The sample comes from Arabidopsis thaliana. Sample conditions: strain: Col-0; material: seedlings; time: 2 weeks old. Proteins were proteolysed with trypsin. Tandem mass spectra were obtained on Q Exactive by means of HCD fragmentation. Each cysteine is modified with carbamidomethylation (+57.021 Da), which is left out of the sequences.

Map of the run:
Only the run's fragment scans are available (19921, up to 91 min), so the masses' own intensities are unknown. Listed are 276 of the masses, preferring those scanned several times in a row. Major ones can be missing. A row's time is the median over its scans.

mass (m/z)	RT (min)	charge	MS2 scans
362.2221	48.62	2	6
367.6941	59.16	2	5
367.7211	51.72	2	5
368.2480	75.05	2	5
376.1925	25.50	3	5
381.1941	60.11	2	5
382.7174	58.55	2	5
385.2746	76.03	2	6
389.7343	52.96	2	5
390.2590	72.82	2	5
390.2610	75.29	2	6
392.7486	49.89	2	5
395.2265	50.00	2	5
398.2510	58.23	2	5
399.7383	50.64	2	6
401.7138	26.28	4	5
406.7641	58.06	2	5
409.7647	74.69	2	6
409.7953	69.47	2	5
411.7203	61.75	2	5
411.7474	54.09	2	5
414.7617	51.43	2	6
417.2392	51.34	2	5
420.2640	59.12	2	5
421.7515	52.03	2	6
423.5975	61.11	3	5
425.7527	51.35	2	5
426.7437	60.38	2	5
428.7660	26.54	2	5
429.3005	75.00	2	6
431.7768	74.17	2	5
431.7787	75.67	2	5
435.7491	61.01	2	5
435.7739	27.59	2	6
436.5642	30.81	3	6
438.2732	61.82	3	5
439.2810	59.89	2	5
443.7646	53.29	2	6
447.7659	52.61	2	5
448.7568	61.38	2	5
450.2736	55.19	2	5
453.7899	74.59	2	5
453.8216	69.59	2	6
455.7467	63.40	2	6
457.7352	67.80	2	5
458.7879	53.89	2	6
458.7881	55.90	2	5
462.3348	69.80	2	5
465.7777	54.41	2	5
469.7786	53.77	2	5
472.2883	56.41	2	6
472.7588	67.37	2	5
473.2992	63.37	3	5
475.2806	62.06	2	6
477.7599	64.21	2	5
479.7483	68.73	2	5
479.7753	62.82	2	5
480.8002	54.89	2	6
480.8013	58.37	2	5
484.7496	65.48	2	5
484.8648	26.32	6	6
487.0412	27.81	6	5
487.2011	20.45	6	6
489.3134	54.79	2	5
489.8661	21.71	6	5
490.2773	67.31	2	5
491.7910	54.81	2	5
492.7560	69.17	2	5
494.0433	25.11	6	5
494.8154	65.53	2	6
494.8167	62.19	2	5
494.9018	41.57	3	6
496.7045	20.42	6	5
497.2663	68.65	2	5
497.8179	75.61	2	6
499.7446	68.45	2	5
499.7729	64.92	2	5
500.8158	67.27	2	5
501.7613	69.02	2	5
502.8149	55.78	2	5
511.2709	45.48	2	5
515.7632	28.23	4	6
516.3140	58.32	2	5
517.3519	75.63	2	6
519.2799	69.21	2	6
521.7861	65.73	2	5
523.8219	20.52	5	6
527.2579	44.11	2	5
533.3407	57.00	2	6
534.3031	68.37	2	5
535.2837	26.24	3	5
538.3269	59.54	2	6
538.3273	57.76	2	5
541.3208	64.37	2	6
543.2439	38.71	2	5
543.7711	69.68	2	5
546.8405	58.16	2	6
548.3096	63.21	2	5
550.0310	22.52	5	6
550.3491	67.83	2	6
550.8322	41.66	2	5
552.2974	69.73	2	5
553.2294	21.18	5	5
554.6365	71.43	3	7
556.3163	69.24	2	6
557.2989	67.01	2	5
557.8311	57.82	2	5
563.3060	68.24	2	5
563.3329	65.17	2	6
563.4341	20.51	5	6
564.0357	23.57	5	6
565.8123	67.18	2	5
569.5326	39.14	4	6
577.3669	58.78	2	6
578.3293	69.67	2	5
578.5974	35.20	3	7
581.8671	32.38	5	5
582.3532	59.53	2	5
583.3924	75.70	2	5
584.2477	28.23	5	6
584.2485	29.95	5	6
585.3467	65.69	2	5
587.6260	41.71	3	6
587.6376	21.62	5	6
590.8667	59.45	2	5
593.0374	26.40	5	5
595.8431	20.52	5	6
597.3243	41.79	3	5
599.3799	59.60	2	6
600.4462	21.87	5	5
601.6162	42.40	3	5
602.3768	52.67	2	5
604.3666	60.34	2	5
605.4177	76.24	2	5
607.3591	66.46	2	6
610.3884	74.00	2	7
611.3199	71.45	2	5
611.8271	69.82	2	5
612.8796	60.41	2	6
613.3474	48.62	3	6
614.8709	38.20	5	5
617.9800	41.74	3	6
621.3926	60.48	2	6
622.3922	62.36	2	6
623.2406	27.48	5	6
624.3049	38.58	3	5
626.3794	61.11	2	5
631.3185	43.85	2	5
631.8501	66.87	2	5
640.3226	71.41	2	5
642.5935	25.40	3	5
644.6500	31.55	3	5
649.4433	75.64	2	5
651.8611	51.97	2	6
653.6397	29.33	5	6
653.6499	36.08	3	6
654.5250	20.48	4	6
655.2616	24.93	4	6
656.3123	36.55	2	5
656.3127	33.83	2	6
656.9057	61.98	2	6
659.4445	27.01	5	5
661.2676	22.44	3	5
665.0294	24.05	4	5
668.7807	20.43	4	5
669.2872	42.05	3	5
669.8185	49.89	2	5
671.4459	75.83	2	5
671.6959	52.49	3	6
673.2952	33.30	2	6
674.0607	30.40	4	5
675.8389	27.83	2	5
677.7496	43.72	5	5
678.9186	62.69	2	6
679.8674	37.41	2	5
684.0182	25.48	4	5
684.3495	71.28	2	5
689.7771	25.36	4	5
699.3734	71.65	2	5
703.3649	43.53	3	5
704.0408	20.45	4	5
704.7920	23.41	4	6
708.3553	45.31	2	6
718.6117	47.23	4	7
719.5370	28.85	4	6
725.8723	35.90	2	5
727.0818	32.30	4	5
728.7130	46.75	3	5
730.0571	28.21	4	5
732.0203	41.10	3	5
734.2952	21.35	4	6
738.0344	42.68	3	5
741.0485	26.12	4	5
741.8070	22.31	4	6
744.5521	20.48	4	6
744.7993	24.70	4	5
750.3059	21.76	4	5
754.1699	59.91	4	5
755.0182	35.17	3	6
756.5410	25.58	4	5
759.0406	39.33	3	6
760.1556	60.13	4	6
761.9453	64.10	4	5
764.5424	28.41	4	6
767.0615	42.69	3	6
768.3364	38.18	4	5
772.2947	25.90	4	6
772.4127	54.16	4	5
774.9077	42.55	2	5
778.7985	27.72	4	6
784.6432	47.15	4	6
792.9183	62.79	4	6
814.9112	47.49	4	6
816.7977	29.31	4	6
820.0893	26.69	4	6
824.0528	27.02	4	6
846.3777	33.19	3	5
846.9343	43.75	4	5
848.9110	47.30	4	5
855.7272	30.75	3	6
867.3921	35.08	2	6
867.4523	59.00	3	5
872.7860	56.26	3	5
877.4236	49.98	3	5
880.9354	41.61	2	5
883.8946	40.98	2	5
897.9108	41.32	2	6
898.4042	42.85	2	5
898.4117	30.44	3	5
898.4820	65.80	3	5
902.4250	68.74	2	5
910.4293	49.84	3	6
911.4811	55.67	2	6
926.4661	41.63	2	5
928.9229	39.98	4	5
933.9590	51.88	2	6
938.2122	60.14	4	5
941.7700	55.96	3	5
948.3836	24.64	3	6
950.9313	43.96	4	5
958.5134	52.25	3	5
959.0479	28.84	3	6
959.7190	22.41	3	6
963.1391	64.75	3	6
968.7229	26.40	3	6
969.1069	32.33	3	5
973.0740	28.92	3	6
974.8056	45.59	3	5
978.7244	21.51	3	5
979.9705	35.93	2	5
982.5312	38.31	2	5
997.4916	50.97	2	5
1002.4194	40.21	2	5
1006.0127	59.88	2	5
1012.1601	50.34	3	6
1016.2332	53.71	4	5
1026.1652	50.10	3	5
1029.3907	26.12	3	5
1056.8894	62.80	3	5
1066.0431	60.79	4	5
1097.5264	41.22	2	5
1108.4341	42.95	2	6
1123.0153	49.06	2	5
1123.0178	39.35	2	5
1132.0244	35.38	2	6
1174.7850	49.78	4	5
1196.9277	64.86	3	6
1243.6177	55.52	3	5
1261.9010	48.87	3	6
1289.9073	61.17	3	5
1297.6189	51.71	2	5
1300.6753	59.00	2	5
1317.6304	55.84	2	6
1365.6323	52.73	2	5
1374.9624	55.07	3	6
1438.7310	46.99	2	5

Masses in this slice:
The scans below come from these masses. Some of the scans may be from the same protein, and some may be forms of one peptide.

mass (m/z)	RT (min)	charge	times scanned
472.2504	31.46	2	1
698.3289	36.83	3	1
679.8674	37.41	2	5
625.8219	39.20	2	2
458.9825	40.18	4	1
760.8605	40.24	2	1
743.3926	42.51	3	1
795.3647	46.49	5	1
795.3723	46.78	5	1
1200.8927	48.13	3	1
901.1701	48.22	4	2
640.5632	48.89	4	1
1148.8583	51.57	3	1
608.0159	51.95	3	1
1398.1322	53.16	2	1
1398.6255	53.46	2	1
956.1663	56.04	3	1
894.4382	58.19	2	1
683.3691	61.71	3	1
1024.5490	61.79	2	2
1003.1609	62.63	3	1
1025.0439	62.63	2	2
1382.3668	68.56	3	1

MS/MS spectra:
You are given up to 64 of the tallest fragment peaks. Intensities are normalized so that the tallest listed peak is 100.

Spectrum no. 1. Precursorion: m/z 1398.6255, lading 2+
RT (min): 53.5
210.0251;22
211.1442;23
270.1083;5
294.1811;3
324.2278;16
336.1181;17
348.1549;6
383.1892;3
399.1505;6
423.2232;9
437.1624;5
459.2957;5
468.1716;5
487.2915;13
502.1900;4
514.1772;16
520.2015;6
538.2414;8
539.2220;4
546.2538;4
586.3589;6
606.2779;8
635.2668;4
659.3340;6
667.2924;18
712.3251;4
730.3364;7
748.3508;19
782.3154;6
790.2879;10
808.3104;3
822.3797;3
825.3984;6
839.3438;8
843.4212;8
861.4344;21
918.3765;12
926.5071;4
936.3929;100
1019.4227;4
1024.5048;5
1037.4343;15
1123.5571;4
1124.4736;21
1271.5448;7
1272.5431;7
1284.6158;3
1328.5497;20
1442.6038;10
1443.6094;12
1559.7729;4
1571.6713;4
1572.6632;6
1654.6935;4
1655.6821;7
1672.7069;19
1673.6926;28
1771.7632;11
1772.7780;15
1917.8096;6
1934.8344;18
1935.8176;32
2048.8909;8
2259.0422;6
Ranking:
* TTYGDPLIYVTEN(+0.98)GFSTPGDEDFEK (prob. 55%)
* TTYGDPLIYVTENGFSTPGDEDFEK selected as M+1 (prob. 20%)
A deamidated peptide is hard to tell from a heavier isotope of the unmodified one.
Source protein: Myrosinase 1 (TGG1, P37702), if the peptide is right
Peak assignments (best match):
internal PL: 211.1442
internal GDP: 270.1083
internal PLI: 324.2278
internal YGD: 336.1181
b_3-H2O: 348.1549
internal GDPL: 383.1892
internal PGDE: 399.1505
y_3: 423.2232
internal PLIY: 487.2915
internal PGDED: 514.1772
b_5-H2O: 520.2015
y_4: 538.2414
internal PLIYV: 586.3589
b_6: 635.2668
y_5: 667.2924
b_7-H2O: 730.3364
b_7: 748.3508
y_6: 782.3154
y_7: 839.3438
b_8-H2O: 843.4212
b_8: 861.4344
y_8-H2O: 918.3765
y_8: 936.3929
y_9-H2O: 1019.4227
b_9: 1024.5048
y_9: 1037.4343
b_10: 1123.5571
y_10: 1124.4736
y_11: 1271.5448
y_11 iso1: 1272.5431
y_12: 1328.5497
y_13: 1443.6094
y_14: 1572.6632
y_15-H2O: 1655.6821
y_15: 1673.6926
y_16: 1772.7780
y_17-H2O: 1917.8096
y_17: 1935.8176
y_18: 2048.8909
b_21: 2259.0422

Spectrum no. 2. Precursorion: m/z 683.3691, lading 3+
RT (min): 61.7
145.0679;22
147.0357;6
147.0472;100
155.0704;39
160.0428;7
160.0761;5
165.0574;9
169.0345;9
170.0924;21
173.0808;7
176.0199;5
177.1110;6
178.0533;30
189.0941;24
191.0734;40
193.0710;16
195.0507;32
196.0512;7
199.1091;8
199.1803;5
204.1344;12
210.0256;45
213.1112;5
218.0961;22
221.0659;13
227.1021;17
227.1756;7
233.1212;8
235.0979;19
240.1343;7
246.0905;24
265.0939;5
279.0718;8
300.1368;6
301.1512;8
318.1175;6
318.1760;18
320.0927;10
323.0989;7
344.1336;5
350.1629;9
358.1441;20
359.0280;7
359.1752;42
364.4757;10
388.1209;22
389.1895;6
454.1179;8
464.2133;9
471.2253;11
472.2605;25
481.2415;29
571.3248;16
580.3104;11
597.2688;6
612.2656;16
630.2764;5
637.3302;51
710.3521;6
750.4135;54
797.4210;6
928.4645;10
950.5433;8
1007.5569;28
Ranking:
* NMIIVPEMIGSIIGVYNGK (prob. 99%)
Source protein: Small ribosomal subunit protein uS19u (RPS15A, Q08112) (or a close relative)
Peak assignments:
y_2: 204.1344
a_2: 218.0961
b_2: 246.0905
y_3-NH3: 301.1512
y_3: 318.1760
internal PEM: 358.1441
b_3: 359.1752
y_4-NH3: 464.2133
internal PEMI: 471.2253
b_4: 472.2605
y_4: 481.2415
b_5: 571.3248
y_5: 580.3104
y_6: 637.3302
y_7: 750.4135
b_7: 797.4210
b_8: 928.4645
y_9: 950.5433
y_10: 1007.5569

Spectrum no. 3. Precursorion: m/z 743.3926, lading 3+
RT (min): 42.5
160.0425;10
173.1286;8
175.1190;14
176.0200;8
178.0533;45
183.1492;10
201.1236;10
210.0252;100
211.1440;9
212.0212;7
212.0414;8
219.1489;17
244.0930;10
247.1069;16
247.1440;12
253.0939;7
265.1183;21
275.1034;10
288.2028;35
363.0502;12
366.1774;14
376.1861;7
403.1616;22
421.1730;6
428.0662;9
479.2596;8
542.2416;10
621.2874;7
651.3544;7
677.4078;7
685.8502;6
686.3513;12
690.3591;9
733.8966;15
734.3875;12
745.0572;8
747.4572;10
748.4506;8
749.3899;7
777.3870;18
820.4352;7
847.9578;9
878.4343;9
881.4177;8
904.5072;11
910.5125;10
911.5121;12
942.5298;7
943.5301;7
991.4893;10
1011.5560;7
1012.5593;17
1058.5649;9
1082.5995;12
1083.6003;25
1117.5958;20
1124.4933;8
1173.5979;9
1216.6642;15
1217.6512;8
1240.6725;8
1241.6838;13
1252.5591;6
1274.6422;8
Ranking:
* EYQIIDHLVGPTLKDEVMK (prob. 90%)
Source protein: Small ribosomal subunit protein uS5y/uS5u/uS5v (RPS2B, Q93VB8) (or a close relative)
Peak assignments:
a_2: 265.1183
b_2-H2O: 275.1034
b_3-H2O: 403.1616
b_3: 421.1730
y_5: 621.2874
y_6: 749.3899
y_15 2+: 847.9578
b_7-H2O: 881.4177
y_16 2+: 904.5072
y_10: 1117.5958
y_11: 1216.6642

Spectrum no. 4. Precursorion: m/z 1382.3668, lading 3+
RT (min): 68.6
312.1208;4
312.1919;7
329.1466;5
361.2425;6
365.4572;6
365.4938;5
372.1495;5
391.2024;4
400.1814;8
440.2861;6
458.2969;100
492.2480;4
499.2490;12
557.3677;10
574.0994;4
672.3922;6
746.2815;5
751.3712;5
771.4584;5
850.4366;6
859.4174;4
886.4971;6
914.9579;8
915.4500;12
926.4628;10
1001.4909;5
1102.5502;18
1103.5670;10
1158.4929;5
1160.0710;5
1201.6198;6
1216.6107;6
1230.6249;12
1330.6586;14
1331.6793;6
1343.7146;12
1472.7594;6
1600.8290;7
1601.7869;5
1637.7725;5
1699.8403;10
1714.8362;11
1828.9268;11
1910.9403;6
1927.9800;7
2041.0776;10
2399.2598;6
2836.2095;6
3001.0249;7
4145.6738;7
Ranking:
* AQEAVVN(+0.98)GRPFSETLVEVLYNINEQLQTDDVDVPLTK (prob. 85%)
Source protein: ATP synthase gamma chain 1, chloroplastic (ATPC1, Q01908)
Peak assignments:
b_3-NH3: 312.1208
internal PLT: 312.1919
b_3: 329.1466
y_3: 361.2425
internal NEQ: 372.1495
b_4: 400.1814
y_4-H2O: 440.2861
y_4: 458.2969
y_9-H2O 2+: 492.2480
b_5: 499.2490
y_5: 557.3677
y_6: 672.3922
y_7: 771.4584
b_16 2+: 850.4366
y_8: 886.4971
b_17 2+: 914.9579
b_9: 926.4628
y_10: 1102.5502
y_11: 1230.6249
y_12: 1343.7146
y_14: 1600.8290
y_28-NH3 2+: 1601.7869
b_16: 1699.8403
y_15: 1714.8362
b_17: 1828.9268
b_18-NH3: 1910.9403
b_18: 1927.9800
b_19: 2041.0776

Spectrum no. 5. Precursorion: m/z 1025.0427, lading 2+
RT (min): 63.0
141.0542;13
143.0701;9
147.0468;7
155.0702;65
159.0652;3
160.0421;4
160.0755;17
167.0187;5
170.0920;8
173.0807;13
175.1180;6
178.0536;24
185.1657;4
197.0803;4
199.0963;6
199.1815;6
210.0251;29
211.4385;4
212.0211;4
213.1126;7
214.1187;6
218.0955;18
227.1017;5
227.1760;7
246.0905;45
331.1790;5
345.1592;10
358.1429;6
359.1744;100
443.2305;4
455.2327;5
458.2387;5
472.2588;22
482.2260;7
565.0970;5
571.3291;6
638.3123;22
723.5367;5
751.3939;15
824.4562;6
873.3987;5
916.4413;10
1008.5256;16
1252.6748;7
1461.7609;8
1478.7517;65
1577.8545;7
Compared with scan 2, the neutral mass is about 0.99 Da heavier. The peaks in common include that scan's b_2, b_3, b_4 and b_5. Moved by the same mass: that scan's y_4 to 482.2260, y_6 to 638.3123, y_7 to 751.3939, y_10 to 1008.5256.
Ranking:
* NMIIVPEMIGSIIGVYN(+0.98)GK (prob. 85%)
Source protein: Small ribosomal subunit protein uS19u (RPS15A, Q08112) (or a close relative)
Peak assignments:
internal II-CO: 199.1815
a_2: 218.0955
internal PE: 227.1017
internal II: 227.1760
b_2: 246.0905
a_3: 331.1790
internal PEM: 358.1429
b_3: 359.1744
b_4-NH3: 455.2327
b_4: 472.2588
y_4: 482.2260
b_5: 571.3291
y_6: 638.3123
y_7: 751.3939
y_10: 1008.5256
y_12: 1252.6748
y_14: 1478.7517
y_15: 1577.8545

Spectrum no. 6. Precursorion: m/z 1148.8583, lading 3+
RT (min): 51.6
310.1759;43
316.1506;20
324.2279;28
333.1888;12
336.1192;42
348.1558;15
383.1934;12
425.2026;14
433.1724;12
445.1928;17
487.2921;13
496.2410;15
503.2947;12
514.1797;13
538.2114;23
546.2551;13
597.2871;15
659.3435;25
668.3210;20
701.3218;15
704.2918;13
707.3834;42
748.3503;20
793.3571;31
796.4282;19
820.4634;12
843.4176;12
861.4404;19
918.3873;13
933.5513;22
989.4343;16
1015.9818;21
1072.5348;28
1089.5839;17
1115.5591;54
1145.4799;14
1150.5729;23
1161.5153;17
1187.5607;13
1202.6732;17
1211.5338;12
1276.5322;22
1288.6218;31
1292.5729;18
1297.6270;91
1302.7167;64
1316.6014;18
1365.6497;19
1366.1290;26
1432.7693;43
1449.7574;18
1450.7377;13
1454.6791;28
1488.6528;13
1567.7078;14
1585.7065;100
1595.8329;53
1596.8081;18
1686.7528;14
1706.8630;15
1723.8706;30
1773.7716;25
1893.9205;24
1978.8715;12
Ranking:
* TTYGDPLIYVTENGFSTPGDEDFEKATADYK (prob. 99%)
Source protein: Myrosinase 1 (TGG1, P37702)
Peak assignments:
y_2: 310.1759
internal PLI: 324.2279
internal YGD: 336.1192
b_3-H2O: 348.1558
internal GDPL: 383.1934
y_3: 425.2026
internal YGDP: 433.1724
internal PLIY: 487.2921
y_4: 496.2410
internal PGDED: 514.1797
b_5: 538.2114
y_5: 597.2871
y_6: 668.3210
b_7: 748.3503
y_14 2+: 793.3571
y_7: 796.4282
b_8-H2O: 843.4176
b_8: 861.4404
y_18 2+: 989.4343
y_9: 1072.5348
y_21 2+: 1161.5153
y_10: 1187.5607
y_23 2+: 1292.5729
y_11: 1316.6014
y_13: 1488.6528
y_14-H2O: 1567.7078
y_14: 1585.7065
y_15: 1686.7528
y_16: 1773.7716

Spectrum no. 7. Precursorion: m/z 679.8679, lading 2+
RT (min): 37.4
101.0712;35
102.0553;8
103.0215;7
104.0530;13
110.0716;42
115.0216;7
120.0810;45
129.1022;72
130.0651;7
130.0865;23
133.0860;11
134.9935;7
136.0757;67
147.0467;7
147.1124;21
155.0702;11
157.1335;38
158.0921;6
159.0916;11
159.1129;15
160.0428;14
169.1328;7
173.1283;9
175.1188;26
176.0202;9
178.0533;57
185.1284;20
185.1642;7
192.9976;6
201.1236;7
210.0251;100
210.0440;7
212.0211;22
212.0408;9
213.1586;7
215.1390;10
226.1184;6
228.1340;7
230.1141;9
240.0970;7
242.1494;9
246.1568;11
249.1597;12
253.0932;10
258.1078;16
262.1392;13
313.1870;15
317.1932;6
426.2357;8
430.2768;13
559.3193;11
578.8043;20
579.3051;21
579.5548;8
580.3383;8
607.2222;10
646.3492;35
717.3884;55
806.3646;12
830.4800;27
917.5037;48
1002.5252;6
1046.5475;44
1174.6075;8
Ranking:
* ALQESLASELAAR (prob. 99%)
Source protein: ATP synthase gamma chain 1, chloroplastic (ATPC1, Q01908)
Peak assignments:
immonium Q: 101.0712
immonium E: 102.0553
a_2: 157.1335
y_1-NH3: 158.0921
y_1: 175.1188
b_2: 185.1284
y_2: 246.1568
b_3: 313.1870
y_3: 317.1932
y_4: 430.2768
y_5: 559.3193
y_11-H2O 2+: 578.8043
y_11-H2O 2+ iso1: 579.3051
y_6: 646.3492
y_7: 717.3884
y_8: 830.4800
y_9: 917.5037
y_10: 1046.5475
y_11: 1174.6075

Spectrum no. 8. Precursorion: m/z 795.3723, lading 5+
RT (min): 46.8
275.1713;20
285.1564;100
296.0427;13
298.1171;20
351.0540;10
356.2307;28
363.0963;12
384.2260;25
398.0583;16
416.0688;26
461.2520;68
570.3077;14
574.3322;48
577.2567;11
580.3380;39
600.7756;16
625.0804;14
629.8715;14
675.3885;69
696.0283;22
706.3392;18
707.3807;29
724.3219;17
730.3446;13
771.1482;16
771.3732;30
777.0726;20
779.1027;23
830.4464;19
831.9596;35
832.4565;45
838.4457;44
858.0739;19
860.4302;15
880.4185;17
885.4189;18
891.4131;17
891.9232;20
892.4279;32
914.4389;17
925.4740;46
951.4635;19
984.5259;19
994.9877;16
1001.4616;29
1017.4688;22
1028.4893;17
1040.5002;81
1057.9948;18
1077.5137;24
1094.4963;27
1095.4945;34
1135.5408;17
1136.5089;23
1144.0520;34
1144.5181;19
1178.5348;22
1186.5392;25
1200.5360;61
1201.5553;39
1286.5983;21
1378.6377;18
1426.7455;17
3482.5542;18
Ranking:
* GLNVWDSFTHRFPEKGGADLGNGDTTCDSYTLWQK (prob. 90%)
Source protein: Myrosinase 1 (TGG1, P37702)
Peak assignments:
y_2: 275.1713
b_3: 285.1564
a_4: 356.2307
internal CDS: 363.0963
b_4: 384.2260
y_3: 461.2520
b_5: 570.3077
y_4: 574.3322
y_9 2+: 600.7756
y_5: 675.3885
y_6: 838.4457
b_25 3+: 891.4131
y_7: 925.4740
y_8: 1040.5002
b_19 2+: 1057.9948
y_9: 1200.5360
b_26-NH3 2+: 1378.6377

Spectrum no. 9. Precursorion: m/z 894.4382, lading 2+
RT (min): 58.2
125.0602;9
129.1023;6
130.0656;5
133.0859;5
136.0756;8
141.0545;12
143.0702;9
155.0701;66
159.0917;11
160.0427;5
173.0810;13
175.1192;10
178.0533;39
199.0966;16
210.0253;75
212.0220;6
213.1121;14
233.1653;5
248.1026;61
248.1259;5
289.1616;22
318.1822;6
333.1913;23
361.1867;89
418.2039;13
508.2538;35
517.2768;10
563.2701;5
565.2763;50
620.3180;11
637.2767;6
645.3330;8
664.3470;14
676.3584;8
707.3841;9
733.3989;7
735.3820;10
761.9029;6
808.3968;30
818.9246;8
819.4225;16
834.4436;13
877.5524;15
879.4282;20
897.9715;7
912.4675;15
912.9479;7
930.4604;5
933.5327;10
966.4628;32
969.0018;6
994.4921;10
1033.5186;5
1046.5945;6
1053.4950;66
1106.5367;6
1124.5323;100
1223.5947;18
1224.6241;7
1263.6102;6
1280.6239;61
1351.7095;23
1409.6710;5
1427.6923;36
Ranking:
* (+43.01)-GFIFGVASSAYQVEGGR (prob. 90%)
Source protein: Myrosinase 1 (TGG1, P37702)
Peak assignments:
immonium Y: 136.0756
y_1: 175.1192
b_2: 248.1026
y_3: 289.1616
internal IFG: 318.1822
a_3: 333.1913
b_3: 361.1867
y_4: 418.2039
b_4: 508.2538
y_5: 517.2768
b_5: 565.2763
y_6: 645.3330
b_6: 664.3470
a_7: 707.3841
b_7: 735.3820
y_7: 808.3968
y_8: 879.4282
y_9: 966.4628
y_10: 1053.4950
y_11: 1124.5323
y_12: 1223.5947
y_13: 1280.6239
y_14-H2O: 1409.6710
y_14: 1427.6923

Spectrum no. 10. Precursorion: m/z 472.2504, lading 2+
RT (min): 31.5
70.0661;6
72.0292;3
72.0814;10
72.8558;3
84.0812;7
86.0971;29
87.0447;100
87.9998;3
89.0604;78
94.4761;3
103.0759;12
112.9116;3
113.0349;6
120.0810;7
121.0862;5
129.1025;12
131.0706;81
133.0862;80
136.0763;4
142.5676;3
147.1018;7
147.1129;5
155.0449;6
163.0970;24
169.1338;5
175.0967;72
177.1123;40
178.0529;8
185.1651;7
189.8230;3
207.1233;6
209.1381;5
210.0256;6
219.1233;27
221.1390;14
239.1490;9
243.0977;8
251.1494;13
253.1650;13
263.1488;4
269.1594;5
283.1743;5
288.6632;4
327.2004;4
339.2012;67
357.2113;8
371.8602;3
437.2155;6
Ranking: no confident match

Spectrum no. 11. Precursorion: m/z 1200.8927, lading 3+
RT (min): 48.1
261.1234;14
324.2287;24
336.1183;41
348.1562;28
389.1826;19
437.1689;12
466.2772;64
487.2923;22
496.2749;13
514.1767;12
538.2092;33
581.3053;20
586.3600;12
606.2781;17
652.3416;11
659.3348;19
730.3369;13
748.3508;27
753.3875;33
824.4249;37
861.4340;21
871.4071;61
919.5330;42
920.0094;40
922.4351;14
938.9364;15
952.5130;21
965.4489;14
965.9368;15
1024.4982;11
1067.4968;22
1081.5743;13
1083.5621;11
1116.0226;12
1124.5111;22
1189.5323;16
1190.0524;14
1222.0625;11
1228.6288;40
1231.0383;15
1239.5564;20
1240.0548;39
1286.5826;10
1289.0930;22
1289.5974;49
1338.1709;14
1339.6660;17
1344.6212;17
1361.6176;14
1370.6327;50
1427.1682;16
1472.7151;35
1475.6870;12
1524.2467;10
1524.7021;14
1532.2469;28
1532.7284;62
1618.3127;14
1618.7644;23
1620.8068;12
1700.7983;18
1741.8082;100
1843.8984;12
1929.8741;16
Compared with scan 6, the neutral mass is about 156.10 Da heavier. Shared peaks include that scan's b_5, b_7 and b_8. Moved by the same mass: that scan's y_2 to 466.2772 (y_3 here), y_3 to 581.3053 (y_4 here), y_4 to 652.3416 (y_5 here), y_5 to 753.3875 (y_6 here), y_6 to 824.4249 (y_7 here).
Ranking:
* TTYGDPLIYVTENGFSTPGDEDFEKATADYKR (prob. 99%)
Source protein: Myrosinase 1 (TGG1, P37702)
Peak assignments:
internal PLI: 324.2287
internal YGD: 336.1183
b_3-H2O: 348.1562
internal TYGD: 437.1689
y_3: 466.2772
internal PLIY: 487.2923
internal PGDED: 514.1767
b_5: 538.2092
y_4: 581.3053
internal PLIYV: 586.3600
y_5: 652.3416
b_7-H2O: 730.3369
b_7: 748.3508
y_6: 753.3875
y_7: 824.4249
b_8: 861.4340
y_15 2+: 871.4071
y_8: 952.5130
y_17 2+: 965.4489
b_9: 1024.4982
y_19 2+: 1067.4968
y_9: 1081.5743
y_20 2+: 1124.5111
y_10: 1228.6288
y_22-NH3 2+: 1231.0383
y_22 2+: 1239.5564
y_22 2+ iso1: 1240.0548
y_23 2+: 1289.0930
y_23 2+ iso1: 1289.5974
y_24-H2O 2+: 1361.6176
y_24 2+: 1370.6327
y_25 2+: 1427.1682
y_12: 1472.7151
b_14: 1524.7021
y_27 2+: 1532.2469
y_15: 1741.8082
y_17: 1929.8741

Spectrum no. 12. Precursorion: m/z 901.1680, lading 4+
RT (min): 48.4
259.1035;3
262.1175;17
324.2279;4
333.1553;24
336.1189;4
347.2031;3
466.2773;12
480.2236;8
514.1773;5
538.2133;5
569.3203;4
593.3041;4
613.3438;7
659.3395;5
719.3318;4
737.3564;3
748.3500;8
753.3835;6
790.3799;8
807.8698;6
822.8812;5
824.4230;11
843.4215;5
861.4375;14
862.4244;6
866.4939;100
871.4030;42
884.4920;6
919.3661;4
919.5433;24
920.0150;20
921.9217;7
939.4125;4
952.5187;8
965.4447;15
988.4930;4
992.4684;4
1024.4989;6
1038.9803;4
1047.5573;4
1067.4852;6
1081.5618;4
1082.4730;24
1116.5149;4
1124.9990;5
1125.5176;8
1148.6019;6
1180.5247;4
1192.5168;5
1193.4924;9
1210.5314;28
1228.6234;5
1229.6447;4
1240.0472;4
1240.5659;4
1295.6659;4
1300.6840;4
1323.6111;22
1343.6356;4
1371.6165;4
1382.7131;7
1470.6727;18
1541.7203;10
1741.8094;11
Against scan 11, this peptide measures about 0.99 Da heavier. The peaks in common include scan 11's y_7, y_8, y_9, y_10, y_15, y_15 2+, y_17 2+ and y_19 2+. Shifted by that mass, divided by the ion's charge: that scan's y_20 2+ to 1124.9990, y_22 2+ to 1240.0472.
Ranking:
* TTYGDPLIYVTEN(+0.98)GFSTPGDEDFEKATADYKR (prob. 98%)
Source protein: Myrosinase 1 (TGG1, P37702)
Peak assignments:
internal PLI: 324.2279
internal YGD: 336.1189
y_3: 466.2773
internal PGDED: 514.1773
b_5: 538.2133
b_7: 748.3500
y_6: 753.3835
y_14 2+: 822.8812
y_7: 824.4230
b_8-H2O: 843.4215
b_8: 861.4375
y_15 2+: 871.4030
y_16 2+: 921.9217
y_8: 952.5187
y_17 2+: 965.4447
b_9: 1024.4989
y_18 2+: 1038.9803
y_19 2+: 1067.4852
y_9: 1081.5618
y_20 2+: 1124.9990
y_21-H2O 2+: 1180.5247
y_10: 1228.6234
y_22 2+: 1240.0472
y_15: 1741.8094

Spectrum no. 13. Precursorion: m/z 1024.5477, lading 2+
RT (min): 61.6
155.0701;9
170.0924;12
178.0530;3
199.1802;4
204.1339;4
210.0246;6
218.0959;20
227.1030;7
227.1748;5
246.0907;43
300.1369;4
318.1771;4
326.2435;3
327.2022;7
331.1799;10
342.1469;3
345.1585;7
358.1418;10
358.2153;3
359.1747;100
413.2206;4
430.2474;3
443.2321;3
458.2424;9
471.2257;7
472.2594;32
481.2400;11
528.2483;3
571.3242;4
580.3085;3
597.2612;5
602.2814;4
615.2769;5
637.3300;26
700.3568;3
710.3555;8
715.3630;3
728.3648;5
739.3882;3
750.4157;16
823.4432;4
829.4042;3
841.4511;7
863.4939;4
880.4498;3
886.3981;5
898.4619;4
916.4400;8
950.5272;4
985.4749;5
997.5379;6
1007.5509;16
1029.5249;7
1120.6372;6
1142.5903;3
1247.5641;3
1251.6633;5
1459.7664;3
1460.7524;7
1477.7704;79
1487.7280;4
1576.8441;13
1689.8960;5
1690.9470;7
Same neutral mass as scan 2, at another charge and at about the same time. Recurring here: that scan's y_2, y_3, y_4, y_5, y_6, y_7, y_9 and y_10.
Ranking:
* NMIIVPEMIGSIIGVYNGK (prob. 99%)
Source protein: Small ribosomal subunit protein uS19u (RPS15A, Q08112) (or a close relative)
Peak assignments:
internal II-CO: 199.1802
y_2: 204.1339
a_2: 218.0959
internal PE: 227.1030
internal II: 227.1748
b_2: 246.0907
y_3: 318.1771
internal IIV: 326.2435
a_3: 331.1799
b_3-NH3: 342.1469
internal PEM: 358.1418
internal MII: 358.2153
b_3: 359.1747
internal PEMI: 471.2257
b_4: 472.2594
y_4: 481.2400
internal PEMIG: 528.2483
b_5: 571.3242
y_5: 580.3085
internal PEMIGS: 615.2769
y_6: 637.3300
y_14 2+: 739.3882
y_7: 750.4157
y_8: 863.4939
y_9: 950.5272
y_10: 1007.5509
y_11: 1120.6372
y_14-H2O: 1459.7664
y_14-NH3: 1460.7524
y_14: 1477.7704
y_15: 1576.8441

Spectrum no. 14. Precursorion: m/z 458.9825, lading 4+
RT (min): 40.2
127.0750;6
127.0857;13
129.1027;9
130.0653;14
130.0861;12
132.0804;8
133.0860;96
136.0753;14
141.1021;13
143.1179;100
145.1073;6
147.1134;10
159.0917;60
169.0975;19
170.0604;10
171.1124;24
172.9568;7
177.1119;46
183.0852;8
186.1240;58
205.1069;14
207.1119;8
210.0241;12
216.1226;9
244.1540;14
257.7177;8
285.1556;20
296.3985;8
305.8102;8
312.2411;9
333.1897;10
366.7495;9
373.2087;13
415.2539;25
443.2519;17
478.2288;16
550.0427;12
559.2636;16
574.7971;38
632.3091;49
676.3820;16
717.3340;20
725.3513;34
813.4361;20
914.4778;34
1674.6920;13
Ranking:
* GLNVWDSFTHRFPEK (prob. 99%)
Source protein: Myrosinase 1 (TGG1, P37702)
Peak assignments:
y_1-H2O: 129.1027
y_1-NH3: 130.0861
a_2: 143.1179
y_1: 147.1134
immonium W: 159.0917
b_2: 171.1124
b_3: 285.1556
y_3: 373.2087
y_9 2+: 574.7971
y_10 2+: 632.3091
y_5: 676.3820
y_11 2+: 725.3513
y_6: 813.4361
y_7: 914.4778

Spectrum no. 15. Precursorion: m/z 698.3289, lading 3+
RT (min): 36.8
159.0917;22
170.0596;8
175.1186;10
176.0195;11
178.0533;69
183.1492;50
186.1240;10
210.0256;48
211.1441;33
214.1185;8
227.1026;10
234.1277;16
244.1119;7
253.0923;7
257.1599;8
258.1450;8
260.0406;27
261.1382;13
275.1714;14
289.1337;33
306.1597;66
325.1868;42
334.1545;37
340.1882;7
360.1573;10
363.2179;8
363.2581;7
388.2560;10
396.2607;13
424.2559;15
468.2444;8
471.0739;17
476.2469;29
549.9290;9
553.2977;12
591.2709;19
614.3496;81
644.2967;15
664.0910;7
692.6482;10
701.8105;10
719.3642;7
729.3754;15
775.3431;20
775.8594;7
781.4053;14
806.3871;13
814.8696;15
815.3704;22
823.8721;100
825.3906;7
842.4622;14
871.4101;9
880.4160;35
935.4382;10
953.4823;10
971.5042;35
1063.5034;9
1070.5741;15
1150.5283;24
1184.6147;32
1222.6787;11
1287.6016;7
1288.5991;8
Ranking:
* WFLPFDHSQESKDATER (prob. 99%)
Source protein: Myrosinase 1 (TGG1, P37702)
Peak assignments:
immonium W: 159.0917
y_1: 175.1186
a_2: 306.1597
b_2: 334.1545
internal PFD: 360.1573
y_4: 476.2469
y_5: 591.2709
b_10 2+: 644.2967
precursor-NH3 3+: 692.6482
y_12 2+: 701.8105
y_6: 719.3642
y_13 2+: 775.3431
b_6: 806.3871
y_14-H2O 2+: 814.8696
y_14-NH3 2+: 815.3704
y_14 2+: 823.8721
y_15-H2O 2+: 871.4101
y_15 2+: 880.4160
y_8: 935.4382
y_9: 1063.5034
y_10: 1150.5283

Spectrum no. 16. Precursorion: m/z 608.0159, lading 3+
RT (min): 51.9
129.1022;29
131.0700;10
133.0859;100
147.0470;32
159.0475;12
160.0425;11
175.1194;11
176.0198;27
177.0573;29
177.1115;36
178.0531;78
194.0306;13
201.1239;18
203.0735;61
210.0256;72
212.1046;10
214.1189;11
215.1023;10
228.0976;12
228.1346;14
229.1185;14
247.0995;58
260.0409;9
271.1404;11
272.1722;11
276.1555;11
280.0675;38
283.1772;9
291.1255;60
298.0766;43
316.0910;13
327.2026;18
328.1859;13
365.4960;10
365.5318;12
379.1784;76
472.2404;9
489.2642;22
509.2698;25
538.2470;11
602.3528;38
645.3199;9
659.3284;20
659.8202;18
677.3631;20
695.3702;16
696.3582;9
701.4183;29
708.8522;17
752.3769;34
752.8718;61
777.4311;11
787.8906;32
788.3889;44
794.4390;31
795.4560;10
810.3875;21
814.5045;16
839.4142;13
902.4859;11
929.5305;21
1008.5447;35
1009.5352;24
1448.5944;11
Ranking:
* VPTPNVSVVDLVINVEK (prob. 98%)
Source protein: Glyceraldehyde-3-phosphate dehydrogenase GAPB, chloroplastic (GAPB, P25857)
Peak assignments:
y_1-H2O: 129.1022
y_2: 276.1555
y_4-NH3: 472.2404
y_4: 489.2642
b_5: 509.2698
y_5: 602.3528
b_7-H2O: 677.3631
b_7: 695.3702
y_6: 701.4183
b_8: 794.4390
y_7: 814.5045
y_8: 929.5305
b_10: 1008.5447

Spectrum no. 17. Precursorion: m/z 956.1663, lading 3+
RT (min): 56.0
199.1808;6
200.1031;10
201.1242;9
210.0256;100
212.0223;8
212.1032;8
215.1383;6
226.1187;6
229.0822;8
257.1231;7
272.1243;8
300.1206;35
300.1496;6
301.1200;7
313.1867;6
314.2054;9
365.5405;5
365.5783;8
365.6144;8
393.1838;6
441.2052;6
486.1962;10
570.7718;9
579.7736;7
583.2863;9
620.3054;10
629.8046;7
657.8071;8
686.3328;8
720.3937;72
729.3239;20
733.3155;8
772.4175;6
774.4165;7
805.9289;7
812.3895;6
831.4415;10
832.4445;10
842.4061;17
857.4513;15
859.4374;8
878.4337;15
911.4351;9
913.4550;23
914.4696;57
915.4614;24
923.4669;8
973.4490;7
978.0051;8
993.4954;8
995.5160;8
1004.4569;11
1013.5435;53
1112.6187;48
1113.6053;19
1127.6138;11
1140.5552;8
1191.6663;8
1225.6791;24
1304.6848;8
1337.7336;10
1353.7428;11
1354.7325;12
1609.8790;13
Ranking:
* (+42.01)-ADAWKDLASGTVGGAAQLVVGHPFDTIK (prob. 99%)
Source protein: Mitochondrial carnitine/acylcarnitine carrier-like protein (BOU, Q93XM7)
Peak assignments:
internal AQ: 200.1031
internal TV: 201.1242
internal TI: 215.1383
b_2: 229.0822
internal GGAA: 257.1231
a_3: 272.1243
b_3: 300.1206
internal AQL: 313.1867
b_4: 486.1962
b_11-H2O 2+: 570.7718
b_11 2+: 579.7736
b_12-H2O 2+: 620.3054
b_13 2+: 657.8071
b_14 2+: 686.3328
y_6: 720.3937
b_6: 729.3239
b_17-H2O 2+: 812.3895
b_7: 842.4061
y_7: 857.4513
b_8: 913.4550
y_8: 914.4696
y_9-H2O: 995.5160
y_9: 1013.5435
y_10: 1112.6187
y_11: 1225.6791
y_12: 1353.7428
y_16: 1609.8790

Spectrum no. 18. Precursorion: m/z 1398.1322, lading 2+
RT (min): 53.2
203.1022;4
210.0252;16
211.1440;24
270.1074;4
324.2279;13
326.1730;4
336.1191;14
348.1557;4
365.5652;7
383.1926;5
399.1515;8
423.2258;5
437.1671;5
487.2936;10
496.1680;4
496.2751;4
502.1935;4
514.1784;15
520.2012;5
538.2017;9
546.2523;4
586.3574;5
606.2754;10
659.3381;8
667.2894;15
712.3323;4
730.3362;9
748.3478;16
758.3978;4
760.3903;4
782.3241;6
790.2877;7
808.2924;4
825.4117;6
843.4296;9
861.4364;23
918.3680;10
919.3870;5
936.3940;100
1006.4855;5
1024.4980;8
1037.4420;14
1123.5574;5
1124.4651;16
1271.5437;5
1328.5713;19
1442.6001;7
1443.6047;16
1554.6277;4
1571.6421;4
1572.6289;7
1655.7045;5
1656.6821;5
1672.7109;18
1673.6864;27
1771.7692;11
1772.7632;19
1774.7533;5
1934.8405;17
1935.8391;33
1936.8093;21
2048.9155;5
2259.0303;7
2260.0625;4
Against scan 6, this peptide measures about 649.30 Da lighter. Recurring here: that scan's b_7 and b_8. Shifted by that mass: that scan's y_9 to 423.2258 (y_3 here), y_11 to 667.2894 (y_5 here), y_14 to 936.3940 (y_8 here), y_15 to 1037.4420 (y_9 here), y_16 to 1124.4651 (y_10 here).
Ranking:
* TTYGDPLIYVTENGFSTPGDEDFEK (prob. 99%)
Source protein: Myrosinase 1 (TGG1, P37702)
Peak assignments:
b_2: 203.1022
internal PL: 211.1440
internal GDP: 270.1074
internal PLI: 324.2279
internal DPL: 326.1730
internal YGD: 336.1191
b_3-H2O: 348.1557
internal GDPL: 383.1926
internal PGDE: 399.1515
y_3: 423.2258
internal TYGD: 437.1671
internal PLIY: 487.2936
internal PGDED: 514.1784
b_5-H2O: 520.2012
internal PLIYV: 586.3574
y_5: 667.2894
b_7-H2O: 730.3362
b_7: 748.3478
y_6: 782.3241
b_8-H2O: 843.4296
b_8: 861.4364
y_8-H2O: 918.3680
y_8: 936.3940
b_9-H2O: 1006.4855
b_9: 1024.4980
y_9: 1037.4420
b_10: 1123.5574
y_10: 1124.4651
y_11: 1271.5437
y_12: 1328.5713
y_13: 1442.6001
y_14-NH3: 1554.6277
y_14: 1571.6421
y_15: 1672.7109
y_16: 1771.7692
y_16 iso1: 1772.7632
y_17: 1934.8405
y_17 iso1: 1935.8391

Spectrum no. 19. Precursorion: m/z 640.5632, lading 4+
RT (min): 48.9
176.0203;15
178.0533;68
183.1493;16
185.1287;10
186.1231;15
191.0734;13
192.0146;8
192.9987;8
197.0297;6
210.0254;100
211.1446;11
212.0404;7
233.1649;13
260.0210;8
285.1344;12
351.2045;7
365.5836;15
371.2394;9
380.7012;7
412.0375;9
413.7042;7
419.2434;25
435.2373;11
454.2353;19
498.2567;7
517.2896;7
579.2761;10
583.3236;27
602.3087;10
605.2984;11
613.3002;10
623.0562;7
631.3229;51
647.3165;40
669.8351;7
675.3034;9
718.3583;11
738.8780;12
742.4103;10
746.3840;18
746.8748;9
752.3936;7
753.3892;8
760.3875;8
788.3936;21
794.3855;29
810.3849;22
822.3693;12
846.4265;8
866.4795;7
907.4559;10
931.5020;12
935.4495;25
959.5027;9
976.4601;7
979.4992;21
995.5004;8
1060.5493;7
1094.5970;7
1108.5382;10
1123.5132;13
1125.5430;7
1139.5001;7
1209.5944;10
Ranking:
* IFFHGWFM(+15.99)GPLTEGKYPDIMR selected as M+1 (prob. 70%)
* IFFHGWFMGP(+15.99)LTEGKYPDIMR selected as M+1 (prob. 20%)
* IFFHGWFMGPLTEGKYPDIM(+15.99)R selected as M+1 (prob. 10%)
The site of the modification is ambiguous.
Source protein: Myrosinase 1 (TGG1, P37702)
Peak assignments (best match):
a_2: 233.1649
y_3: 419.2434
internal PLTEG: 498.2567
b_5: 602.3087
y_10 2+: 605.2984
y_5: 631.3229
y_13 2+: 738.8780
a_6: 760.3875
b_6: 788.3936
y_6: 794.3855
a_7: 907.4559
b_7: 935.4495
y_8: 979.4992
y_9: 1108.5382
b_9: 1139.5001
y_10: 1209.5944

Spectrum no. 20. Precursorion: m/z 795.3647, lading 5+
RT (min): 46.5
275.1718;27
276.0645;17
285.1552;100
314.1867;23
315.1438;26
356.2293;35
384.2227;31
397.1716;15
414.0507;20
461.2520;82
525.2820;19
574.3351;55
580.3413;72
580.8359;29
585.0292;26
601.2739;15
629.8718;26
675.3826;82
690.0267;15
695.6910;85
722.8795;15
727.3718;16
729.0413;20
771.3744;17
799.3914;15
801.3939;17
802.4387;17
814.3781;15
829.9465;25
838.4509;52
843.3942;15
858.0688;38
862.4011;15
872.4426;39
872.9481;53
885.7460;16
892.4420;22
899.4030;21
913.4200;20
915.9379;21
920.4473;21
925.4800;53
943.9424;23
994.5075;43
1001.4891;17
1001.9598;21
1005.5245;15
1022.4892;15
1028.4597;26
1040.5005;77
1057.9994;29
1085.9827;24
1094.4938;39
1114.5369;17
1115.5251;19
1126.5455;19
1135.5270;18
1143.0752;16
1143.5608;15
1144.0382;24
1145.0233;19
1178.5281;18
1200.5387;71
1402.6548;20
Same precursor as scan 8 and at about the same time. The peaks in common include scan 8's y_2, y_3, y_4, y_5, y_6, y_7, y_8 and y_9.
Ranking:
* GLNVWDSFTHRFPEKGGADLGNGDTTCDSYTLWQK (prob. 90%)
Source protein: Myrosinase 1 (TGG1, P37702)
Peak assignments:
y_2: 275.1718
b_3: 285.1552
a_4: 356.2293
b_4: 384.2227
y_3: 461.2520
y_4: 574.3351
y_5: 675.3826
y_6: 838.4509
y_7: 925.4800
y_8-H2O: 1022.4892
y_8: 1040.5005
b_19 2+: 1057.9994
b_20 2+: 1114.5369
y_21-NH3 2+: 1135.5270
b_21 2+: 1143.0752
y_21 2+: 1144.0382
y_9: 1200.5387
y_11: 1402.6548

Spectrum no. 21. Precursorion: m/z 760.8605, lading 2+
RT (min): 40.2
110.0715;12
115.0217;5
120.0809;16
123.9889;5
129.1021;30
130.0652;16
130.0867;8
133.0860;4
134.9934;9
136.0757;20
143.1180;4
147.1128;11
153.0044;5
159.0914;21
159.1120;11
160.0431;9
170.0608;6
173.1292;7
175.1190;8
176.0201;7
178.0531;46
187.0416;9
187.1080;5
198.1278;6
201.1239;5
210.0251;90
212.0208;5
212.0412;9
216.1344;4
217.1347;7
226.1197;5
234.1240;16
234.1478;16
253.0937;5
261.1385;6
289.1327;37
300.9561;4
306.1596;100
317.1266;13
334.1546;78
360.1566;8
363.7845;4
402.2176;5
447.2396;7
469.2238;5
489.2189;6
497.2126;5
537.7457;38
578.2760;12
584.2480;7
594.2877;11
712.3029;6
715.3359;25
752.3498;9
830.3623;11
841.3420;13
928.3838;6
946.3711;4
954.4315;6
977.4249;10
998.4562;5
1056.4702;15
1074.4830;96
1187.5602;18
Relative to scan 15, this peptide measures about 572.26 Da lighter. Shared peaks include that scan's b_2. Moved by the same mass, divided by the ion's charge: scan 15's y_10 to 578.2760 (y_5 here), y_13 2+ to 489.2189 (y_8 2+ here), y_14 2+ to 537.7457 (y_9 2+ here), y_15 2+ to 594.2877 (y_10 2+ here).
Ranking:
* WFLPFDHSQESK (prob. 99%)
Source protein: Myrosinase 1 (TGG1, P37702)
Peak assignments:
immonium H: 110.0715
immonium F: 120.0809
y_1-H2O: 129.1021
y_1-NH3: 130.0867
y_1: 147.1128
immonium W: 159.0914
y_2-H2O: 216.1344
y_2: 234.1478
internal DH: 253.0937
a_2: 306.1596
b_2: 334.1546
internal PFD: 360.1566
b_3: 447.2396
y_8 2+: 489.2189
internal PFDH: 497.2126
y_9 2+: 537.7457
y_5: 578.2760
internal PFDHS: 584.2480
y_10 2+: 594.2877
internal PFDHSQ: 712.3029
y_6: 715.3359
precursor-NH3 2+: 752.3498
y_7: 830.3623
y_8: 977.4249
y_9-H2O: 1056.4702
y_9: 1074.4830
y_10: 1187.5602

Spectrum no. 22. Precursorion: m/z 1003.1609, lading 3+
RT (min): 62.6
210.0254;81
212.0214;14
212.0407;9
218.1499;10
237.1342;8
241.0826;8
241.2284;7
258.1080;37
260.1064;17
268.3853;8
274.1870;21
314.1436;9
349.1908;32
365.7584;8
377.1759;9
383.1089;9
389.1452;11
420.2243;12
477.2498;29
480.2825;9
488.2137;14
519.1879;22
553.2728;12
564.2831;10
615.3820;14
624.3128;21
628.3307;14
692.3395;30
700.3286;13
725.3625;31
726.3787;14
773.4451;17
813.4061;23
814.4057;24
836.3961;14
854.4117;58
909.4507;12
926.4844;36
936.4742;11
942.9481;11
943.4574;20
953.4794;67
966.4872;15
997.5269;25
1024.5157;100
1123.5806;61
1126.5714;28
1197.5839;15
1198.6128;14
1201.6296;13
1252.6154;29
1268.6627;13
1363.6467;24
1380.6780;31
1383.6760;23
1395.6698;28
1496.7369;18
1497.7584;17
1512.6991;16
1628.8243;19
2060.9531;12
Ranking:
* IKEEQGQIAEAADLMQEVAVETFGAMAK (prob. 99%)
Source protein: 26S proteasome non-ATPase regulatory subunit 12 homolog A (RPN5A, Q9FIB6)
Peak assignments:
y_2: 218.1499
internal EQ: 258.1080
internal MQ: 260.1064
internal QGQ: 314.1436
y_3: 349.1908
internal MQE: 389.1452
y_4: 420.2243
y_5: 477.2498
internal DLMQ: 488.2137
y_6: 624.3128
b_5: 628.3307
b_13 2+: 692.3395
y_7: 725.3625
b_7: 813.4061
b_15 2+: 814.4057
y_8-H2O: 836.3961
y_8: 854.4117
b_8-NH3: 909.4507
b_8: 926.4844
b_17 2+: 942.9481
b_17 2+ iso1: 943.4574
y_9: 953.4794
b_9: 997.5269
y_10: 1024.5157
y_11: 1123.5806
b_10: 1126.5714
y_12: 1252.6154
b_12: 1268.6627
y_13-NH3: 1363.6467
y_13: 1380.6780
b_13: 1383.6760
b_26 2+: 1395.6698
b_14: 1496.7369

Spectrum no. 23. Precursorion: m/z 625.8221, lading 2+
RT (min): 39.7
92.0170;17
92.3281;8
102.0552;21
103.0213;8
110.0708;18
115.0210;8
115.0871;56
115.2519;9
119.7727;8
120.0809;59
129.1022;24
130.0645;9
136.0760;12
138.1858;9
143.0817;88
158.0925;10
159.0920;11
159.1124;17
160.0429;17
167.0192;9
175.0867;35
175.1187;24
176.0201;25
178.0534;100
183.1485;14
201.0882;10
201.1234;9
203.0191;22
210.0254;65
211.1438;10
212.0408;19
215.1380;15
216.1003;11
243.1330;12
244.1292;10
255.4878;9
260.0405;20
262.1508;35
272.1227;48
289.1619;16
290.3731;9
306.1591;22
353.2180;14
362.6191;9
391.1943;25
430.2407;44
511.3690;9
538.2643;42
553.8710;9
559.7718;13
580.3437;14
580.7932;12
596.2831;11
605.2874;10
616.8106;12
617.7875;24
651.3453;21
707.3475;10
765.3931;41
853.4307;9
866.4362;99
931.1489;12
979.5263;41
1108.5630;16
Ranking:
* AAELTNLFESR (prob. 99%)
Source protein: ATP synthase subunit alpha, mitochondrial (ATPA, P92549)
Peak assignments:
immonium E: 102.0552
a_2: 115.0871
immonium F: 120.0809
b_2: 143.0817
y_1-NH3: 158.0925
y_1: 175.1187
internal AE: 201.0882
internal LT: 215.1380
internal EL: 243.1330
a_3: 244.1292
y_2: 262.1508
b_3: 272.1227
y_3: 391.1943
y_4: 538.2643
precursor-H2O 2+: 616.8106
y_5: 651.3453
y_6: 765.3931
y_7: 866.4362
y_8: 979.5263
y_9: 1108.5630

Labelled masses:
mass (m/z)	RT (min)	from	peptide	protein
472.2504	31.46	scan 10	not assigned	-
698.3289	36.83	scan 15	WFLPFDHSQESKDATER	TGG1
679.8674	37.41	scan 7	ALQESLASELAAR	ATPC1
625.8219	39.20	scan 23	AAELTNLFESR	ATPA
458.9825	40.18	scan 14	GLNVWDSFTHRFPEK	TGG1
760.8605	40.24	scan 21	WFLPFDHSQESK	TGG1
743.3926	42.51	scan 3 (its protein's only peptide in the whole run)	EYQIIDHLVGPTLKDEVMK	RPS2B (or a close relative) (rests on one peptide)
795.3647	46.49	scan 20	GLNVWDSFTHRFPEKGGADLGNGDTTCDSYTLWQK	TGG1
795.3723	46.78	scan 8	GLNVWDSFTHRFPEKGGADLGNGDTTCDSYTLWQK	TGG1
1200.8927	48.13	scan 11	TTYGDPLIYVTENGFSTPGDEDFEKATADYKR	TGG1
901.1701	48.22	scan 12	TTYGDPLIYVTEN(+0.98)GFSTPGDEDFEKATADYKR	TGG1
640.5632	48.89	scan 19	IFFHGWFM(+15.99)GPLTEGKYPDIMR selected as M+1 (site uncertain)	TGG1
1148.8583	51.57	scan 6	TTYGDPLIYVTENGFSTPGDEDFEKATADYK	TGG1
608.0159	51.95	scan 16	VPTPNVSVVDLVINVEK	GAPB
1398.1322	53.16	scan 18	TTYGDPLIYVTENGFSTPGDEDFEK	TGG1
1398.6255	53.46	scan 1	TTYGDPLIYVTEN(+0.98)GFSTPGDEDFEK (uncertain)	TGG1, if the peptide is right
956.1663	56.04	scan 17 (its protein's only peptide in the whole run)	(+42.01)-ADAWKDLASGTVGGAAQLVVGHPFDTIK	BOU (rests on one peptide)
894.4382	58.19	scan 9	(+43.01)-GFIFGVASSAYQVEGGR	TGG1
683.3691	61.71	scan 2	NMIIVPEMIGSIIGVYNGK	RPS15A (or a close relative)
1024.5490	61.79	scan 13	NMIIVPEMIGSIIGVYNGK	RPS15A (or a close relative)
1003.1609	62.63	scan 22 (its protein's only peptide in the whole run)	IKEEQGQIAEAADLMQEVAVETFGAMAK	RPN5A (rests on one peptide)
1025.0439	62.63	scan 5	NMIIVPEMIGSIIGVYN(+0.98)GK	RPS15A (or a close relative)
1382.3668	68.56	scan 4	AQEAVVN(+0.98)GRPFSETLVEVLYNINEQLQTDDVDVPLTK	ATPC1

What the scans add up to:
- Scans 4 and 7: 2 peptides of ATP synthase gamma chain 1, chloroplastic (ATPC1, Q01908). These scans cover residues 84-120 and 316-328 of its 373 residues.
- Scans 6, 8, 9, 11, 12, 14, 15, 18, 19, 20 and 21: 9 peptides of Myrosinase 1 (TGG1, P37702). These scans cover residues 46-62, 65-99, 279-295, 298-318 and 409-440 of its 541 residues. Scan 1 may belong here too.